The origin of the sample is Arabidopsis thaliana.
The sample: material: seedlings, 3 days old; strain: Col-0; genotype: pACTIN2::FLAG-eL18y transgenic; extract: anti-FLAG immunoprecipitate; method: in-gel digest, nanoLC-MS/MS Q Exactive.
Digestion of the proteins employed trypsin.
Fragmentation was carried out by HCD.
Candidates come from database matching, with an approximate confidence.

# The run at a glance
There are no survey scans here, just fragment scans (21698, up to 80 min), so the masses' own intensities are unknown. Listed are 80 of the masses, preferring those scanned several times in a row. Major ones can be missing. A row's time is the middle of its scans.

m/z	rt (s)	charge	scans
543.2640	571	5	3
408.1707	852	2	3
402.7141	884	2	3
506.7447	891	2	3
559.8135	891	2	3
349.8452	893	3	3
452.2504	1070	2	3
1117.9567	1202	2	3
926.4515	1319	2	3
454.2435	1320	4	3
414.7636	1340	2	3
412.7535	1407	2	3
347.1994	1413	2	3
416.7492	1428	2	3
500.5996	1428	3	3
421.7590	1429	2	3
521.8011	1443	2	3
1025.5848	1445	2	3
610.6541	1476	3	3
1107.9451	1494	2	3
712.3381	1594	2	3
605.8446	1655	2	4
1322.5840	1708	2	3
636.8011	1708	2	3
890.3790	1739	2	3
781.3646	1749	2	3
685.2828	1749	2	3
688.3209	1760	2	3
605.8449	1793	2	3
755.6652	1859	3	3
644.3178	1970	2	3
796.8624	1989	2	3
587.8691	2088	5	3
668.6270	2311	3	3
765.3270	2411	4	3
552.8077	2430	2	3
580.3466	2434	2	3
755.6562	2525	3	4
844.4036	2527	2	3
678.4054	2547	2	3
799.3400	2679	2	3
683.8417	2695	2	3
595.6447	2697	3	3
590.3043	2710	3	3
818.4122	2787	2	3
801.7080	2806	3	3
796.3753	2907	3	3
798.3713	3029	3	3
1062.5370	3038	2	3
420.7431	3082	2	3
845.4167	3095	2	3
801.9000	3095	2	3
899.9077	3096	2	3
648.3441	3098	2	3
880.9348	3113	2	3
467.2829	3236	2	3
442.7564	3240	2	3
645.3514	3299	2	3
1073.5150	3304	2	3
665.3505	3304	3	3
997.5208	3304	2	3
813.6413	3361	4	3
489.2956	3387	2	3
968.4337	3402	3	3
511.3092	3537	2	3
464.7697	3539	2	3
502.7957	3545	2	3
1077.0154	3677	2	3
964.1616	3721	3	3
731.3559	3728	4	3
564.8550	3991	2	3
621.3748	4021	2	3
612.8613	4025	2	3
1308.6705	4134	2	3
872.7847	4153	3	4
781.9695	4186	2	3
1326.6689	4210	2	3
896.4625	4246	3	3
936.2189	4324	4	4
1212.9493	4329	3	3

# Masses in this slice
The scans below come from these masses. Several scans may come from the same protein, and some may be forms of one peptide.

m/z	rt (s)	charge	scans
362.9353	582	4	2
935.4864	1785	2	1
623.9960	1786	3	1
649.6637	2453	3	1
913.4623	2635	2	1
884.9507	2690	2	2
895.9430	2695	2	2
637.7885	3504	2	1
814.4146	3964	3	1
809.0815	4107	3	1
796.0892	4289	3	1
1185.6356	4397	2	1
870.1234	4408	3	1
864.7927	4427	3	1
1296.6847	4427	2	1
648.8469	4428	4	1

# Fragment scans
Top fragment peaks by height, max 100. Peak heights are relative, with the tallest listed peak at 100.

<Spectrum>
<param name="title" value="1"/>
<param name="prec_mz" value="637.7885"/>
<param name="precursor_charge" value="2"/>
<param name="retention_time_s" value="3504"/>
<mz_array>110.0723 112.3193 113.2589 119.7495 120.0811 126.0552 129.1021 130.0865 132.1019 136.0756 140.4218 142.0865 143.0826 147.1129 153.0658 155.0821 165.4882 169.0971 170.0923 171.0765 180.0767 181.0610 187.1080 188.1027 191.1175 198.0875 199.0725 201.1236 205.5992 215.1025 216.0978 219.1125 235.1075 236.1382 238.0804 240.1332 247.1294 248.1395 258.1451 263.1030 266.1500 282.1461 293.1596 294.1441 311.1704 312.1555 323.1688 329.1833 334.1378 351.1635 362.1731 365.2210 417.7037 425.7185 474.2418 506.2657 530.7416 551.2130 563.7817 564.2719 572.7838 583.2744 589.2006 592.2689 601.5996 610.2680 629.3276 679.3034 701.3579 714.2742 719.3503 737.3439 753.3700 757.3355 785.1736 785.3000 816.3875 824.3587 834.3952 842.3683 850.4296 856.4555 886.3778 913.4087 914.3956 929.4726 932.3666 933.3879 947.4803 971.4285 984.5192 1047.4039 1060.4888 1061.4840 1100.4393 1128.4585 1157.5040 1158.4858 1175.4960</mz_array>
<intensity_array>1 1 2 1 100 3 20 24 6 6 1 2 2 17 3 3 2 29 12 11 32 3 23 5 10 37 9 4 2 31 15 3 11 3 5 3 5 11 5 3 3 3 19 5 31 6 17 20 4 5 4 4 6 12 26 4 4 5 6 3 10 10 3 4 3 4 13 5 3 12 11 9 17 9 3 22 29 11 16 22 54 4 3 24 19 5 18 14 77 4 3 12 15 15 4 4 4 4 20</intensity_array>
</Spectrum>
What each peak is:
mz,ion
147.1129,y1
592.2689,y4
679.3034,y5
842.3683,y6
913.4087,y7
1060.4888,y8
530.7416,y8^2
1175.4960,y9
215.1025,b2
362.1731,b3
1128.4585,b9
129.1021,y1-18
130.0865,y1-17
824.3587,y6-18
1157.5040,y9-18
1158.4858,y9-17
187.1080,a2
334.1378,int(DFA)
120.0811,immonium F
136.0756,immonium Y
1061.4840,y8 M+1
ID: VDFAYSFFEK with a sodium ion in place of a proton (+21.982 Da) (unlocalised)
Confidence: 90%
Protein: Large ribosomal subunit protein uL3z (ARP1, P17094)

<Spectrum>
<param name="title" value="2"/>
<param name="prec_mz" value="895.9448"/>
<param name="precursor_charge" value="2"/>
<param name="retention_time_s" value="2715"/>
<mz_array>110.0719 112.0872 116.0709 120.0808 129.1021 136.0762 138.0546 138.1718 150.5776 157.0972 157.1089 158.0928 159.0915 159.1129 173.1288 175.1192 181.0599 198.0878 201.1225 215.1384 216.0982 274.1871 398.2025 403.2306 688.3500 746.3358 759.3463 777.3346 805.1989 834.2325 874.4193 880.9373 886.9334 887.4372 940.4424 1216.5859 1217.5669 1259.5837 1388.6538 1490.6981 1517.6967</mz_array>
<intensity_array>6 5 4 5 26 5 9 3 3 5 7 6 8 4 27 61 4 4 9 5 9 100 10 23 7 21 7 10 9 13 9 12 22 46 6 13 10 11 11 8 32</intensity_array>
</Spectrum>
What each peak is: nothing assigned
ID: no confident match

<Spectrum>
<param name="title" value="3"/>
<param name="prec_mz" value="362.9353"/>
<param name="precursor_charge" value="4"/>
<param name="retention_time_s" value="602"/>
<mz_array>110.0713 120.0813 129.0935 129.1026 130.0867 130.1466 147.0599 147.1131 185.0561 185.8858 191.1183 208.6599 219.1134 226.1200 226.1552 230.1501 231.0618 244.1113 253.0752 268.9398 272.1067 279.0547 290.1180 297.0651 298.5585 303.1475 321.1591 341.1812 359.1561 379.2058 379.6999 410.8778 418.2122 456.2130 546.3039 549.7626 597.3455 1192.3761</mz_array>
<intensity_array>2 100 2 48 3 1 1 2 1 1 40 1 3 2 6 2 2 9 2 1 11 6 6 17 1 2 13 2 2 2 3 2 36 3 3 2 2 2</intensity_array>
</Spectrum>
What each peak is:
mz,ion
147.1131,y1
321.1591,y2
418.2122,y3
546.3039,y4
410.8778,y10^3
219.1134,b2
129.1026,y1-18
130.0867,y1-17
303.1475,y2-18
379.2058,y6-18^2
379.6999,y6-17^2
191.1183,a2
226.1552,int(PK)
230.1501,int(TK)
231.0618,int(DD)
244.1113,int(PC(+71.04)-28)
272.1067,int(PC(+71.04))
341.1812,int(PKD)
359.1561,int(KDD)
456.2130,int(PKDD)
120.0813,immonium F
ID: AFPKDDQTKPC(+71.04)K
Confidence: 40%
Protein: Large ribosomal subunit protein uL3z (ARP1, P17094), if the peptide is right

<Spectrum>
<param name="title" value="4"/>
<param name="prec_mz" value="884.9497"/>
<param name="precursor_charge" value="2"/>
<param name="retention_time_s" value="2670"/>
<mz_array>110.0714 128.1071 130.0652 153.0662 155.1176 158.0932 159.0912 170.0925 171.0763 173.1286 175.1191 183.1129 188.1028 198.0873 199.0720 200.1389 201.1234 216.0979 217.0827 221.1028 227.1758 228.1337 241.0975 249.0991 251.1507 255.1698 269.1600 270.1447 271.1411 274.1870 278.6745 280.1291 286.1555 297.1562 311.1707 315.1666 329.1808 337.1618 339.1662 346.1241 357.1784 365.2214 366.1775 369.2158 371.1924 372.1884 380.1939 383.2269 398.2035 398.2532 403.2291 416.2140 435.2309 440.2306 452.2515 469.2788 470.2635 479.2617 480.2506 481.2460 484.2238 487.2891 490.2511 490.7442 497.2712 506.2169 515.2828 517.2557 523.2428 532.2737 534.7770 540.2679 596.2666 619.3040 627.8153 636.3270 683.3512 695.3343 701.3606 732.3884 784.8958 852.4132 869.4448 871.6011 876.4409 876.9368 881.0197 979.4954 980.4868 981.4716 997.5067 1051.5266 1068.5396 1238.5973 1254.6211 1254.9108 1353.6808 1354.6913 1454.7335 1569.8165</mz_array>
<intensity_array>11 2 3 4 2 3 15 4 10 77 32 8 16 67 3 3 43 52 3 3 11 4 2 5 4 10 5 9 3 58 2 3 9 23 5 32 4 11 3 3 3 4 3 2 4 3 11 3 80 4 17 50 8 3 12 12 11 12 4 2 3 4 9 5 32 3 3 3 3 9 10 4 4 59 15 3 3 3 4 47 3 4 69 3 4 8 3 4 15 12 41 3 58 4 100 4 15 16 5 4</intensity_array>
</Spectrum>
What each peak is:
mz,ion
175.1191,y1
274.1870,y2
403.2291,y3
532.2737,y4
619.3040,y5
732.3884,y6
869.4448,y7
435.2309,y7^2
997.5067,y8
1068.5396,y9
534.7770,y9^2
1254.6211,y10
627.8153,y10^2
1353.6808,y11
1454.7335,y12
784.8958,y13^2
201.1234,b2
315.1666,b3
416.2140,b4
515.2828,b5
701.3606,b6
158.0932,y1-17
852.4132,y7-17
979.4954,y8-18
980.4868,y8-17
490.2511,y8-18^2
490.7442,y8-17^2
1051.5266,y9-17
183.1129,b2-18
297.1562,b3-18
398.2035,b4-18
497.2712,b5-18
683.3512,b6-18
173.1286,a2
487.2891,a5
876.4409,precursor-17^2
188.1028,int(NT-28)
198.0873,int(NT-18)
199.0720,int(SE-18)
200.1389,int(LN-28)
216.0979,int(NT)
217.0827,int(SE)
228.1337,int(LN)
251.1507,int(HL)
286.1555,int(VW)
311.1707,int(LNT-18)
329.1808,int(LNT)
337.1618,int(AQH)
346.1241,int(SEE)
523.2428,int(WAQH)
110.0714,immonium H
159.0912,immonium W
1354.6913,y11 M+1
ID: SLNTVWAQHLSEEVR
Confidence: 99%
Protein: Large ribosomal subunit protein uL3z (ARP1, P17094)

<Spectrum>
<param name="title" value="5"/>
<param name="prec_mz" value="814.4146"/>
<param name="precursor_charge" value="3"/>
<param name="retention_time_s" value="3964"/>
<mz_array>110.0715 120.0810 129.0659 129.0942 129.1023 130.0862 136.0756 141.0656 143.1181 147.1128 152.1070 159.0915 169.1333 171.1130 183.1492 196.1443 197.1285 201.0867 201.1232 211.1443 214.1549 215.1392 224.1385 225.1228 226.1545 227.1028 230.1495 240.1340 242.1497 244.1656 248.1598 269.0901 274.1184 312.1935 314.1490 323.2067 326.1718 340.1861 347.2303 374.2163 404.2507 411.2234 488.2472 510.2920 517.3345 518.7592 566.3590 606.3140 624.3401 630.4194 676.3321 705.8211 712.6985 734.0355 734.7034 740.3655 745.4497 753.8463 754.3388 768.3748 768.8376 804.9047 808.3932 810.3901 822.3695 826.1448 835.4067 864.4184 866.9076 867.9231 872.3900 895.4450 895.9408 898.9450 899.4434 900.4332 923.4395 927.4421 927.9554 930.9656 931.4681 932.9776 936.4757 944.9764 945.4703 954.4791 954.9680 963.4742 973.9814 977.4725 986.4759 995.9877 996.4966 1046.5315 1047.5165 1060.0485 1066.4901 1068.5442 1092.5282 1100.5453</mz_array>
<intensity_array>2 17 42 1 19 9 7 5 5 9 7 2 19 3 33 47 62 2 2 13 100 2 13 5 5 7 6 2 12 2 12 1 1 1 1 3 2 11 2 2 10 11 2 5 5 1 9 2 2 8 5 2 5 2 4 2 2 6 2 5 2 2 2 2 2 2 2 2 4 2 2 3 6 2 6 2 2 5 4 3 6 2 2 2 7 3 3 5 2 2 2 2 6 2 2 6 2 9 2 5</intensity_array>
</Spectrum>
What each peak is:
mz,ion
147.1128,y1
248.1598,y2
347.2303,y3
404.2507,y4
517.3345,y5
630.4194,y6
745.4497,y7
895.4450,y15^2
930.9656,y16^2
1100.5453,y19^2
734.0355,y19^3
242.1497,b2
129.1023,y1-18
130.0862,y1-17
230.1495,y2-18
986.4759,y17-18^2
1068.5442,y19-64^2
224.1385,b2-18
225.1228,b2-17
214.1549,a2
340.1861,int(PIE)
411.2234,int(PIEA)
510.2920,int(PIEAV)
120.0810,immonium F
ID: QIPIEAVFQKDEM(+15.99)IDIIGVTK, carrying a calcium ion in place of two protons (+37.947 Da) at an undetermined site
Confidence: 90%
Protein: Large ribosomal subunit protein uL3z (ARP1, P17094)

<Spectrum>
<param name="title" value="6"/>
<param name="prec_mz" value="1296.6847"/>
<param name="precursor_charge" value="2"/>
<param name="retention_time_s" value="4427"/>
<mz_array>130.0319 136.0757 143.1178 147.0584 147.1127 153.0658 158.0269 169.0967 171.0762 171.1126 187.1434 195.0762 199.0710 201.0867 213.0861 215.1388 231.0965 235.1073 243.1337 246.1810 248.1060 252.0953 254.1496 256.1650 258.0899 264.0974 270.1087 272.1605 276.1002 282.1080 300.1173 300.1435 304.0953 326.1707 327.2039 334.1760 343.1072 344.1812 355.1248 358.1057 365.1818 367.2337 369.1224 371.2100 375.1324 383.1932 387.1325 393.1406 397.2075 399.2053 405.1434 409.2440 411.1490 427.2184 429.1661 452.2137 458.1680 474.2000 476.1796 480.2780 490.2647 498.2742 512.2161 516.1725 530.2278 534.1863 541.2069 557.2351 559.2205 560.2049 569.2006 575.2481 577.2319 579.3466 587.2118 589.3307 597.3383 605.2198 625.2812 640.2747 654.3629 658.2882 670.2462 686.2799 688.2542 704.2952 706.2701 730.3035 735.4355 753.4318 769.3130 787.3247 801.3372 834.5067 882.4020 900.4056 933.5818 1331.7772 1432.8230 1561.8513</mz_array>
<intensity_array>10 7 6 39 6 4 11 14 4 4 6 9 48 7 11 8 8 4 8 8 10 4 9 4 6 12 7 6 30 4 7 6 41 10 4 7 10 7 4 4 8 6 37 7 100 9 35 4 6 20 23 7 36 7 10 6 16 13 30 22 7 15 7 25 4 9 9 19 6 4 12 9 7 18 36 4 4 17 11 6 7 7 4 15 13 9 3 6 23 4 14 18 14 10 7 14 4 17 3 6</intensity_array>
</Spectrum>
What each peak is:
mz,ion
147.1127,y1
246.1810,y2
409.2440,y3
480.2780,y4
579.3466,y5
735.4355,y7
834.5067,y8
933.5818,y9
1331.7772,y13
1432.8230,y14
1561.8513,y15
231.0965,b2
405.1434,b3
534.1863,b4
605.2198,b5
704.2952,b6
213.0861,b2-18
387.1325,b3-18
516.1725,b4-18
587.2118,b5-18
686.2799,b6-18
787.3247,b7-18
900.4056,b8-18
577.2319,a5
254.1496,int(AVT-18)
256.1650,int(VVG)
272.1605,int(AVT)
326.1707,int(IET-18)
327.2039,int(GVVA)
334.1760,int(VAY)
344.1812,int(IET)
375.1324,int(C(+71.04)EA)
399.2053,int(PAMV)
474.2000,int(C(+71.04)EAV)
476.1796,int(TC(+71.04)EA)
498.2742,int(PAMVV)
597.3383,int(PAMVVV)
136.0757,immonium Y
ID: ETC(+71.04)EAVTIIETPAMVVVGVVAYVK
Confidence: 90%
Protein: Large ribosomal subunit protein uL3z (ARP1, P17094)

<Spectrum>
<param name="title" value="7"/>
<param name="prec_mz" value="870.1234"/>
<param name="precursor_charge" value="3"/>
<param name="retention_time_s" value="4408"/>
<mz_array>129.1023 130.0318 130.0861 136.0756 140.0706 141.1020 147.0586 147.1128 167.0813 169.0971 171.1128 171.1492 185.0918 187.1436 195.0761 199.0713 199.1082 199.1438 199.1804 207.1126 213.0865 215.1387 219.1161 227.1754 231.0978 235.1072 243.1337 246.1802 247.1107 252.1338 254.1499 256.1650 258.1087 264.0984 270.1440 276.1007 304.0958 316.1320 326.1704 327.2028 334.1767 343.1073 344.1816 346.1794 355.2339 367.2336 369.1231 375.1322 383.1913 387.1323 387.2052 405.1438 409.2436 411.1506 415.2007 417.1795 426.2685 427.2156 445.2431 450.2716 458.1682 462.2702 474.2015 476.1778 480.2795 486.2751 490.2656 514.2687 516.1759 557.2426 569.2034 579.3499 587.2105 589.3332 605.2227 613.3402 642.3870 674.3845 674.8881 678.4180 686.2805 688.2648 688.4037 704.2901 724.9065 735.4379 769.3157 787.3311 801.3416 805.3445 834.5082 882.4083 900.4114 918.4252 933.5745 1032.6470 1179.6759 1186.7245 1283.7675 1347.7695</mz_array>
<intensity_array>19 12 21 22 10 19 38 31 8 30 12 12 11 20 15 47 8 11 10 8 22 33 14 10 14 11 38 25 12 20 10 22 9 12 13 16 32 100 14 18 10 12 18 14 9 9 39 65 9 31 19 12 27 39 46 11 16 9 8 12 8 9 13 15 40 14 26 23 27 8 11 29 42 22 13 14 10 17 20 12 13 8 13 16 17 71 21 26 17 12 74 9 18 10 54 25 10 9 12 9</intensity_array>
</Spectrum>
Against scan 6, the neutral mass is about 15.99 Da heavier. Shared peaks include that scan's y1, y2, y3, y4, y5, y7, y8 and y9. Moved by the same mass: scan 6's y13 to 1347.7695.
What each peak is:
mz,ion
147.1128,y1
246.1802,y2
409.2436,y3
480.2795,y4
579.3499,y5
678.4180,y6
735.4379,y7
834.5082,y8
933.5745,y9
1032.6470,y10
1179.6759,y11
1347.7695,y13
674.3845,y13^2
724.9065,y14^2
231.0978,b2
405.1438,b3
605.2227,b5
704.2901,b6
805.3445,b7
918.4252,b8
129.1023,y1-18
130.0861,y1-17
462.2702,y4-18
1186.7245,y12-64
1283.7675,y13-64
642.3870,y13-64^2
213.0865,b2-18
387.1323,b3-18
516.1759,b4-18
587.2105,b5-18
686.2805,b6-18
787.3311,b7-18
900.4114,b8-18
252.1338,int(TPA-18)
256.1650,int(VVG)
270.1440,int(TPA)
316.1320,int(PAM(+15.99))
326.1704,int(IET-18)
327.2028,int(GVVA)
334.1767,int(VAY)
344.1816,int(IET)
346.1794,int(M(+15.99)VV)
355.2339,int(VVVG)
375.1322,int(C(+71.04)EA)
415.2007,int(PAM(+15.99)V)
417.1795,int(TPAM(+15.99))
474.2015,int(C(+71.04)EAV)
476.1778,int(TC(+71.04)EA)
514.2687,int(PAM(+15.99)VV)
613.3402,int(PAM(+15.99)VVV)
136.0756,immonium Y
674.8881,y13^2 M+1
ID: ETC(+71.04)EAVTIIETPAM(+15.99)VVVGVVAYVK
Confidence: 90%
Protein: Large ribosomal subunit protein uL3z (ARP1, P17094)

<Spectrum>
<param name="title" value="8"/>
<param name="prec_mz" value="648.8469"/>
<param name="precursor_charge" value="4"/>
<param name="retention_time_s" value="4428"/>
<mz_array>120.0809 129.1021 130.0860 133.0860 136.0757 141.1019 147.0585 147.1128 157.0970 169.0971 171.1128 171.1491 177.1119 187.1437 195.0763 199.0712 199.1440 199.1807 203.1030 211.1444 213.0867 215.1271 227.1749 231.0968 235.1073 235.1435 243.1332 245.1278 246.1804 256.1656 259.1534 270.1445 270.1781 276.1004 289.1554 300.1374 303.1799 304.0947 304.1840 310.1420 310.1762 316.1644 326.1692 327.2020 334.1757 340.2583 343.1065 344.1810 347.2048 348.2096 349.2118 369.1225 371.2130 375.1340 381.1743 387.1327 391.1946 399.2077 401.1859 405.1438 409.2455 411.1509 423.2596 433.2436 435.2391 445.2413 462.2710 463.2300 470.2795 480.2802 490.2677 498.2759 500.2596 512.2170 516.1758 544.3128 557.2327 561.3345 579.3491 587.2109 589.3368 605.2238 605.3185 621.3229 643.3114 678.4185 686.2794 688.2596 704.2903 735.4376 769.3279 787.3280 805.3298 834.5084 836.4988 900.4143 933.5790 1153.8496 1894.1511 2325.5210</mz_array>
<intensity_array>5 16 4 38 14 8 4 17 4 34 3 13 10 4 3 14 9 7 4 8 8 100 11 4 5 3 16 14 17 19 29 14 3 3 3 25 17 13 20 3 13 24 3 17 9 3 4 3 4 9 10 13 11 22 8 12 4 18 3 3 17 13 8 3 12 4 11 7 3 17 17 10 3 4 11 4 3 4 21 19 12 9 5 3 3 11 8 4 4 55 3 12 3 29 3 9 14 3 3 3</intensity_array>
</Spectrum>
The same neutral mass as scan 6, in a different charge state and at about the same time. Recurring here: scan 6's y1, y2, y3, y4, y5, y7, y8 and y9.
What each peak is:
mz,ion
147.1128,y1
246.1804,y2
409.2455,y3
480.2802,y4
579.3491,y5
678.4185,y6
735.4376,y7
834.5084,y8
933.5790,y9
231.0968,b2
405.1438,b3
605.2238,b5
704.2903,b6
805.3298,b7
129.1021,y1-18
130.0860,y1-17
462.2710,y4-18
213.0867,b2-18
387.1327,b3-18
516.1758,b4-18
587.2109,b5-18
686.2794,b6-18
787.3280,b7-18
900.4143,b8-18
203.1030,a2
256.1656,int(VVG)
270.1445,int(TPA)
300.1374,int(PAM)
326.1692,int(IET-18)
327.2020,int(GVVA)
334.1757,int(VAY)
344.1810,int(IET)
375.1340,int(C(+71.04)EA)
399.2077,int(PAMV)
401.1859,int(TPAM)
433.2436,int(VVAY)
498.2759,int(PAMVV)
136.0757,immonium Y
ID: ETC(+71.04)EAVTIIETPAMVVVGVVAYVK
Confidence: 90%
Protein: Large ribosomal subunit protein uL3z (ARP1, P17094)

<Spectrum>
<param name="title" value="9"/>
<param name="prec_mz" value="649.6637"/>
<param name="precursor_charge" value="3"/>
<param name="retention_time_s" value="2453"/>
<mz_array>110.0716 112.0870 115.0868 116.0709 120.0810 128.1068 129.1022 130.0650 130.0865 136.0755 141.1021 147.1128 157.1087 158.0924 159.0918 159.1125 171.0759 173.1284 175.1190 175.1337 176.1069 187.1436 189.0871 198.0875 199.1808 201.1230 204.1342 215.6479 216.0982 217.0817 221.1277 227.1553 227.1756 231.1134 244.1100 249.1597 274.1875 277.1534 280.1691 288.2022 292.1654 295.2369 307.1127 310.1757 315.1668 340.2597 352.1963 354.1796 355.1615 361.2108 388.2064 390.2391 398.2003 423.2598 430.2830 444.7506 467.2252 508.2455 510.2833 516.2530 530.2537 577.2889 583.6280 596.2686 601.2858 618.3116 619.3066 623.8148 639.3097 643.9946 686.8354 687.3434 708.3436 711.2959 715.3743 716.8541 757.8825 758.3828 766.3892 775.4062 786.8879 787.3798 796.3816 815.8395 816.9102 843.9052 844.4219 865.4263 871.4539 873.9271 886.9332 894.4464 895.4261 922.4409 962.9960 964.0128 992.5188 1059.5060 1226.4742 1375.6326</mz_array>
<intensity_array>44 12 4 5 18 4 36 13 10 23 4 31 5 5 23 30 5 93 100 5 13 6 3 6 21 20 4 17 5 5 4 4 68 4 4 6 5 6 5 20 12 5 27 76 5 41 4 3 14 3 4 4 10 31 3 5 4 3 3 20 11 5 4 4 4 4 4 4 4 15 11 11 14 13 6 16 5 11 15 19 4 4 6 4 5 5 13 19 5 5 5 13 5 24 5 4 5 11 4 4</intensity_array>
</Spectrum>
What each peak is: nothing assigned
ID: unknown

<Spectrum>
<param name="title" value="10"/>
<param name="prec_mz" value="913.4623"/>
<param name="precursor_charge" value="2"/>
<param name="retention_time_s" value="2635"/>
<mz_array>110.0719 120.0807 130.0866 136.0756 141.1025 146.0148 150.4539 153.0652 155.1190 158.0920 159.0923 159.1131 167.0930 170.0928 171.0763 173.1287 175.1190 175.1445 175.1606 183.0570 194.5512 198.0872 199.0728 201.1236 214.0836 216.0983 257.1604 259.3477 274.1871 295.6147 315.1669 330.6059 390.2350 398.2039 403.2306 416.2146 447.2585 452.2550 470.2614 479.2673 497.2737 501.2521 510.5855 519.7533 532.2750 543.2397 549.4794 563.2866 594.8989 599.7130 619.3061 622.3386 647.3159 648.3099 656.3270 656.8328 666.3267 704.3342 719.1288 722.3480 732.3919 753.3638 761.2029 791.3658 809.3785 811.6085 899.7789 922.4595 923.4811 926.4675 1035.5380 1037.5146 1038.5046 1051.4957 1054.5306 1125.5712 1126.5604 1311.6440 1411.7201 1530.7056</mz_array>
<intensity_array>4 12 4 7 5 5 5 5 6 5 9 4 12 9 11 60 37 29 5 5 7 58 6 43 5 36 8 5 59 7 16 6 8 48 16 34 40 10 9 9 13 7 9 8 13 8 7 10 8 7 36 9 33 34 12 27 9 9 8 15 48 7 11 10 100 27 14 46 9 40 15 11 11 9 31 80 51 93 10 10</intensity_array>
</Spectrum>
Compared with scan 4, the neutral mass is about 57.03 Da heavier. Shared peaks include that scan's b3, b4, y1, y2, y3, y4, y5 and y6. Shifted by that mass, divided by the ion's charge: scan 4's y7 to 926.4675, y8 to 1054.5306, y9 to 1125.5712, y9^2 to 563.2866, y10 to 1311.6440.
What each peak is:
mz,ion
175.1190,y1
274.1871,y2
403.2306,y3
532.2750,y4
619.3061,y5
732.3919,y6
926.4675,y7
1054.5306,y8
1125.5712,y9
563.2866,y9^2
1311.6440,y10
656.3270,y10^2
201.1236,b2
315.1669,b3
416.2146,b4
158.0920,y1-17
257.1604,y2-17
647.3159,y10-18^2
398.2039,b4-18
497.2737,b5-18
173.1287,a2
198.0872,int(NT-18)
216.0983,int(NT)
110.0719,immonium H
159.0923,immonium W
ID: SLNTVWAQH(+57.02)LSEEVR
Confidence: 75%
Protein: Large ribosomal subunit protein uL3z (ARP1, P17094), if the peptide is right

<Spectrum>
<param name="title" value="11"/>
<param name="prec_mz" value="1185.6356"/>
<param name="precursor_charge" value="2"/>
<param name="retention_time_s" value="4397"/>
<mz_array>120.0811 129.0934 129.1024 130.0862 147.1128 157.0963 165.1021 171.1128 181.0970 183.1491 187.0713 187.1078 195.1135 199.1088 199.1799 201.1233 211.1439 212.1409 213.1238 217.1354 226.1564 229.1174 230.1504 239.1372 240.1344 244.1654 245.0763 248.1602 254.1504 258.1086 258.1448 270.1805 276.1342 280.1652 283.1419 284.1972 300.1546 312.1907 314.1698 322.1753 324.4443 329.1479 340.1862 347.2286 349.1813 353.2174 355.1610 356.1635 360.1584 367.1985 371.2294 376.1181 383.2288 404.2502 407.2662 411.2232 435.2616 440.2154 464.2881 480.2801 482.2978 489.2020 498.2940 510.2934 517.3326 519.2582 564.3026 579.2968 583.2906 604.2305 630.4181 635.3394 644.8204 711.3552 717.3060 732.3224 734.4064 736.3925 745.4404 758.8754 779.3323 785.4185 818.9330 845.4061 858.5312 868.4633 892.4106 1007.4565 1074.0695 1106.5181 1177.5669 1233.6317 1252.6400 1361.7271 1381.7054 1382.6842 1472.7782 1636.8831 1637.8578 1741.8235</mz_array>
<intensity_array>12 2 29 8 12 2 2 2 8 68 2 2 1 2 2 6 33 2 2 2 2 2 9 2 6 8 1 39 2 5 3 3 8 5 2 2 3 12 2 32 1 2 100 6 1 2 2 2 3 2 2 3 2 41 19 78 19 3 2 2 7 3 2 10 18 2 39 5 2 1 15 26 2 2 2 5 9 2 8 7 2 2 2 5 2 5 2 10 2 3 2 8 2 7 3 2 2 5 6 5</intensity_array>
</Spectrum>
Compared with scan 5, this peptide measures about 70.97 Da lighter. Shared peaks include scan 5's y1, y2, y3, y4, y5, y6 and y7.
What each peak is:
mz,ion
147.1128,y1
248.1602,y2
347.2286,y3
404.2502,y4
517.3326,y5
630.4181,y6
745.4404,y7
858.5312,y8
1233.6317,y11
1361.7271,y12
1636.8831,y14
818.9330,y14^2
868.4633,y15^2
322.1753,b3
435.2616,b4
564.3026,b5
635.3394,b6
734.4064,b7
1252.6400,b11
1381.7054,b12
129.1024,y1-18
130.0862,y1-17
230.1504,y2-18
1472.7782,y13-17
736.3925,y13-18^2
407.2662,a4
240.1344,int(GVT-18)
258.1448,int(GVT)
270.1805,int(IGV)
284.1972,int(IIG)
300.1546,int(EAV)
314.1698,int(IEA)
340.1862,int(PIE)
360.1584,int(MID)
371.2294,int(IGVT)
376.1181,int(DEM)
411.2232,int(PIEA)
489.2020,int(DEMI)
510.2934,int(PIEAV)
519.2582,int(FQKD)
120.0811,immonium F
ID: (-17.03)-QIPIEAVFQKDEMIDIIGVTK
Confidence: 99%
Protein: Large ribosomal subunit protein uL3z (ARP1, P17094)

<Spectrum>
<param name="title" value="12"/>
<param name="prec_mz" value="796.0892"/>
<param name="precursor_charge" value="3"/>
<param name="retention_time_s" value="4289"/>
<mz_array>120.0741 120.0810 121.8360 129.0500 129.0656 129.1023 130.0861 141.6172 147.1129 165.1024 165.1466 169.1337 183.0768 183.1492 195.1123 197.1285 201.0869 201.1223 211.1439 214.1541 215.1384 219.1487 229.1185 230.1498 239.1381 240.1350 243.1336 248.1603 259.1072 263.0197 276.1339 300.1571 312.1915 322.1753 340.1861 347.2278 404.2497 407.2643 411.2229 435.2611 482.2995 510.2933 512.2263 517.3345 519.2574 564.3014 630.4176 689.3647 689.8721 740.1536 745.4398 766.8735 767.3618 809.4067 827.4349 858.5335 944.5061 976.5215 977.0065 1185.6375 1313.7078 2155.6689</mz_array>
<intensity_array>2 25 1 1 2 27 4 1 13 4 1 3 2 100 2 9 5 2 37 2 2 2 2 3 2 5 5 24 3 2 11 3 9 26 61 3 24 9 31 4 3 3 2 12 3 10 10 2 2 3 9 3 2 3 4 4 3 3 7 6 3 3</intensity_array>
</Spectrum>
Against scan 11, the neutral mass is about 15.99 Da heavier. The peaks in common include that scan's y1, y2, y3, y4, y5, y6, y7 and y8.
What each peak is:
mz,ion
147.1129,y1
248.1603,y2
347.2278,y3
404.2497,y4
517.3345,y5
630.4176,y6
745.4398,y7
858.5335,y8
689.3647,y12^2
322.1753,b3
435.2611,b4
564.3014,b5
129.1023,y1-18
130.0861,y1-17
230.1498,y2-18
1185.6375,y11-64
197.1285,a2
407.2643,a4
300.1571,int(EAV)
340.1861,int(PIE)
411.2229,int(PIEA)
510.2933,int(PIEAV)
519.2574,int(FQKD)
120.0810,immonium F
689.8721,y12^2 M+1
ID: (-17.03)-QIPIEAVFQKDEM(+15.99)IDIIGVTK
Confidence: 99%
Protein: Large ribosomal subunit protein uL3z (ARP1, P17094)

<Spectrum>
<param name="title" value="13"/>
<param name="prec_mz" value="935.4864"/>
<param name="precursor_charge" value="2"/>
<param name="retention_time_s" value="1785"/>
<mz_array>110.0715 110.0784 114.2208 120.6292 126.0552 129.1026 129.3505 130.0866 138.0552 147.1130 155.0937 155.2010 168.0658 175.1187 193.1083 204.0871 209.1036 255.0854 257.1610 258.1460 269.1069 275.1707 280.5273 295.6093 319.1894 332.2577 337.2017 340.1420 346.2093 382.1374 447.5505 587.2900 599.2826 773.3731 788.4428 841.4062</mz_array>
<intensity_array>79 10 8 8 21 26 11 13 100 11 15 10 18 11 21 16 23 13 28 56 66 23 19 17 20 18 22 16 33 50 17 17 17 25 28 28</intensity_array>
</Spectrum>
What each peak is:
mz,ion
147.1130,y1
275.1707,y2
346.2093,y3
337.2017,b3
599.2826,b5
841.4062,b7
129.1026,y1-18
130.0866,y1-17
257.1610,y2-18
258.1460,y2-17
319.1894,b3-18
340.1420,int(AHM)
110.0715,immonium H
ID: KAHMMEIQINGGTIAQK
Confidence: 90%
Protein: Large ribosomal subunit protein uL3z (ARP1, P17094)

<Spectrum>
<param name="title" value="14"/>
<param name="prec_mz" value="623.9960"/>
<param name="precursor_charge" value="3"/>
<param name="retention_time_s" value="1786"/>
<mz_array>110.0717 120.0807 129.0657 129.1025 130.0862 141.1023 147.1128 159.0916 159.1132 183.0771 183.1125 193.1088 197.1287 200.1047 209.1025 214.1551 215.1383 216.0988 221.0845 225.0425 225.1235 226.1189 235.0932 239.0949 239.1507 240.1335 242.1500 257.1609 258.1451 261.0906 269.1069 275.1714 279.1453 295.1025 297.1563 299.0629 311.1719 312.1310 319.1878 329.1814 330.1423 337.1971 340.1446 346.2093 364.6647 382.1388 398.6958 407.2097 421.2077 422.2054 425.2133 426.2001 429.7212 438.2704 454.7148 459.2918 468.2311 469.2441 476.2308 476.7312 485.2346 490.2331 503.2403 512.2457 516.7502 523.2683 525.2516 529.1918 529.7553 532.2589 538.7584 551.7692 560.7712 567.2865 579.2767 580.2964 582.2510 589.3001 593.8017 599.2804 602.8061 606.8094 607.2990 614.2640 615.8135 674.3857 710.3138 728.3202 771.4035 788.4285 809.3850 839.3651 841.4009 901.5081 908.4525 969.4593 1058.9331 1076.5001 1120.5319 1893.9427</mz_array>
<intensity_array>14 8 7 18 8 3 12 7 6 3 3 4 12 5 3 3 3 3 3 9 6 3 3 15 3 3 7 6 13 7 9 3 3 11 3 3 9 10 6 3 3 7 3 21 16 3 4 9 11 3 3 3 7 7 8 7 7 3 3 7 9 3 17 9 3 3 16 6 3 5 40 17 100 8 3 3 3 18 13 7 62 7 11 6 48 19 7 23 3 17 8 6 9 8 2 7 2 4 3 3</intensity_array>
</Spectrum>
The same neutral mass as scan 13, at another charge and at about the same time. Recurring here: that scan's b3, b5, b7, y1, y2 and y3.
What each peak is:
mz,ion
147.1128,y1
275.1714,y2
346.2093,y3
459.2918,y4
674.3857,y7
788.4285,y8
901.5081,y9
337.1971,b3
468.2311,b4
599.2804,b5
728.3202,b6
364.6647,b6^2
841.4009,b7
421.2077,b7^2
969.4593,b8
485.2346,b8^2
129.1025,y1-18
130.0862,y1-17
257.1609,y2-18
258.1451,y2-17
329.1814,y3-17
771.4035,y8-17
183.1125,b2-17
319.1878,b3-18
582.2510,b5-17
710.3138,b6-18
476.2308,b8-18^2
216.0988,int(GGT)
330.1423,int(NGGT)
340.1446,int(AHM)
529.1918,int(HMME)
110.0717,immonium H
ID: KAHMMEIQINGGTIAQK
Confidence: 99%
Protein: Large ribosomal subunit protein uL3z (ARP1, P17094)

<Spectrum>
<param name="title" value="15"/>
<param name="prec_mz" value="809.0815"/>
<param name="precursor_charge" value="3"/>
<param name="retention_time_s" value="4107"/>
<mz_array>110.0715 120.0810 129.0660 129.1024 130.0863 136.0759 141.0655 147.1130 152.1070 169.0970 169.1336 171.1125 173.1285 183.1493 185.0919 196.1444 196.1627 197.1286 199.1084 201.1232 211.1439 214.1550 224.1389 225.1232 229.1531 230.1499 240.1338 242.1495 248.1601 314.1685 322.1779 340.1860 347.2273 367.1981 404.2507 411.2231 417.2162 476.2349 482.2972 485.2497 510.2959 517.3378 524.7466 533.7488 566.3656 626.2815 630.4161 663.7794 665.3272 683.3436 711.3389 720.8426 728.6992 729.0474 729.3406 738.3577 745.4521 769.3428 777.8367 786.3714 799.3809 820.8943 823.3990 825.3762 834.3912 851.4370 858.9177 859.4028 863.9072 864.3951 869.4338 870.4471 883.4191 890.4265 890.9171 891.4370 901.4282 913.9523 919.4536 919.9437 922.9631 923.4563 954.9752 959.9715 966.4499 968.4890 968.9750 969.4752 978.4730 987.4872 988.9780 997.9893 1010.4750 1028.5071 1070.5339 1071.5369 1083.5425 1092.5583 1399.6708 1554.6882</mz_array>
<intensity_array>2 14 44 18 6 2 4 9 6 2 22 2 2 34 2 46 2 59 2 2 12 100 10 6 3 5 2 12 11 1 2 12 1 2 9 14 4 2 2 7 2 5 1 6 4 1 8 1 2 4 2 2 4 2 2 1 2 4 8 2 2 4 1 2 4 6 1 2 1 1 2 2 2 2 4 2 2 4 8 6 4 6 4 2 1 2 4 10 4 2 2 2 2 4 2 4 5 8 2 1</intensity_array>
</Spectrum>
Compared with scan 5, the neutral mass is about 16.00 Da lighter. Shared peaks include that scan's b2, y1, y2, y3, y4, y5, y6 and y7. Moved by the same mass, divided by the ion's charge: that scan's y16^2 to 922.9631, y19^2 to 1092.5583, y19^3 to 728.6992.
What each peak is:
mz,ion
147.1130,y1
248.1601,y2
347.2273,y3
404.2507,y4
517.3378,y5
630.4161,y6
745.4521,y7
1399.6708,y12
922.9631,y16^2
987.4872,y17^2
1092.5583,y19^2
728.6992,y19^3
242.1495,b2
954.9752,b16^2
129.1024,y1-18
130.0863,y1-17
230.1499,y2-18
913.9523,y16-18^2
978.4730,y17-18^2
1083.5425,y19-18^2
224.1389,b2-18
225.1232,b2-17
322.1779,b3-17
214.1550,a2
340.1860,int(PIE)
411.2231,int(PIEA)
510.2959,int(PIEAV)
120.0810,immonium F
ID: QIPIEAVFQKDEMIDIIGVTK plus a calcium ion in place of two protons (+37.947 Da), site not determined
Confidence: 90%
Protein: Large ribosomal subunit protein uL3z (ARP1, P17094)

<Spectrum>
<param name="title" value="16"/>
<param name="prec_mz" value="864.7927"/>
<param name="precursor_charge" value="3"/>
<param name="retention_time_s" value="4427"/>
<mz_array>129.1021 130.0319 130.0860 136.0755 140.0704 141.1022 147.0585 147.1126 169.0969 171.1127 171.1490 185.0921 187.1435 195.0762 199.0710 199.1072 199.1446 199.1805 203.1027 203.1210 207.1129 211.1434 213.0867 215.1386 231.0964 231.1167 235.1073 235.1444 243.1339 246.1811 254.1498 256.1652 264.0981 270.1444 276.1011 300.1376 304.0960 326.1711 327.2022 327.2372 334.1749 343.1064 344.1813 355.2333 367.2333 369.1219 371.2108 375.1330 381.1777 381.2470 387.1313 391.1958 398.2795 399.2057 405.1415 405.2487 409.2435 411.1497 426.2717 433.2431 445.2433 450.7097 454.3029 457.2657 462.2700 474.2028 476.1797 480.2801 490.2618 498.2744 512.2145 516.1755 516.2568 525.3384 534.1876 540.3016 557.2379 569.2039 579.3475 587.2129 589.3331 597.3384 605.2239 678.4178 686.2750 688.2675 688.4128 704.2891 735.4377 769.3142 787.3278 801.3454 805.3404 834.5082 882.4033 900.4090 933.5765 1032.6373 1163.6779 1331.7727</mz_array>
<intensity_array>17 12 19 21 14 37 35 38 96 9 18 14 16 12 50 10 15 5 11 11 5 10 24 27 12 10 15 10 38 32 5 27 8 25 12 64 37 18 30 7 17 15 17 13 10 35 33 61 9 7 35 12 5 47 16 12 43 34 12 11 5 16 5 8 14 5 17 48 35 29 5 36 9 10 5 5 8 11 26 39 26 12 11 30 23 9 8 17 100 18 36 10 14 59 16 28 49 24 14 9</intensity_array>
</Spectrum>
Same neutral mass as scan 6, at another charge and at about the same time. Recurring here: that scan's y2, y3, y4, y5, y7, y8, y9 and y13.
What each peak is:
mz,ion
147.1126,y1
246.1811,y2
409.2435,y3
480.2801,y4
579.3475,y5
678.4178,y6
735.4377,y7
834.5082,y8
933.5765,y9
1032.6373,y10
1163.6779,y11
1331.7727,y13
231.0964,b2
405.1415,b3
534.1876,b4
605.2239,b5
704.2891,b6
805.3404,b7
129.1021,y1-18
130.0860,y1-17
462.2700,y4-18
213.0867,b2-18
387.1313,b3-18
516.1755,b4-18
587.2129,b5-18
686.2750,b6-18
787.3278,b7-18
900.4090,b8-18
203.1027,a2
256.1652,int(VVG)
270.1444,int(TPA)
300.1376,int(PAM)
326.1711,int(IET-18)
327.2022,int(GVVA)
334.1749,int(VAY)
344.1813,int(IET)
355.2333,int(VVVG)
375.1330,int(C(+71.04)EA)
399.2057,int(PAMV)
433.2431,int(VVAY)
457.2657,int(TIIE)
474.2028,int(C(+71.04)EAV)
476.1797,int(TC(+71.04)EA)
498.2744,int(PAMVV)
597.3384,int(PAMVVV)
136.0755,immonium Y
ID: ETC(+71.04)EAVTIIETPAMVVVGVVAYVK
Confidence: 90%
Protein: Large ribosomal subunit protein uL3z (ARP1, P17094)

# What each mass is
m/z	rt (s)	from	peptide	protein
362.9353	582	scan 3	AFPKDDQTKPC(+71.04)K (only a guess)	ARP1, if the peptide is right
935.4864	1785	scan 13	KAHMMEIQINGGTIAQK	ARP1
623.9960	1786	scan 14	KAHMMEIQINGGTIAQK	ARP1
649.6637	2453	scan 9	not assigned	-
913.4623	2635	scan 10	SLNTVWAQH(+57.02)LSEEVR (uncertain)	ARP1, if the peptide is right
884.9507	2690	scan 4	SLNTVWAQHLSEEVR	ARP1
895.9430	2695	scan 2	not assigned	-
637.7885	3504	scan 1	VDFAYSFFEK with a sodium ion in place of a proton (+21.982 Da); the site is not settled	ARP1
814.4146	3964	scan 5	QIPIEAVFQKDEM(+15.99)IDIIGVTK with a calcium ion in place of two protons (+37.947 Da) (unlocalised)	ARP1
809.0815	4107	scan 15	QIPIEAVFQKDEMIDIIGVTK, carrying a calcium ion in place of two protons (+37.947 Da) at an undetermined site	ARP1
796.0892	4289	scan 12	(-17.03)-QIPIEAVFQKDEM(+15.99)IDIIGVTK	ARP1
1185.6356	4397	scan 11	(-17.03)-QIPIEAVFQKDEMIDIIGVTK	ARP1
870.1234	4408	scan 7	ETC(+71.04)EAVTIIETPAM(+15.99)VVVGVVAYVK	ARP1
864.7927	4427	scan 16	ETC(+71.04)EAVTIIETPAMVVVGVVAYVK	ARP1
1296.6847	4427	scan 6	ETC(+71.04)EAVTIIETPAMVVVGVVAYVK	ARP1
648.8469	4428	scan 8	ETC(+71.04)EAVTIIETPAMVVVGVVAYVK	ARP1

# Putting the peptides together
- Scans 1, 4, 5, 6, 7, 8, 11, 12, 13, 14, 15 and 16: 5 peptides of Large ribosomal subunit protein uL3z (ARP1, P17094). These scans cover residues 71-94, 101-115 and 178-225 of its 389 residues. Scans 3 and 10 may belong here too.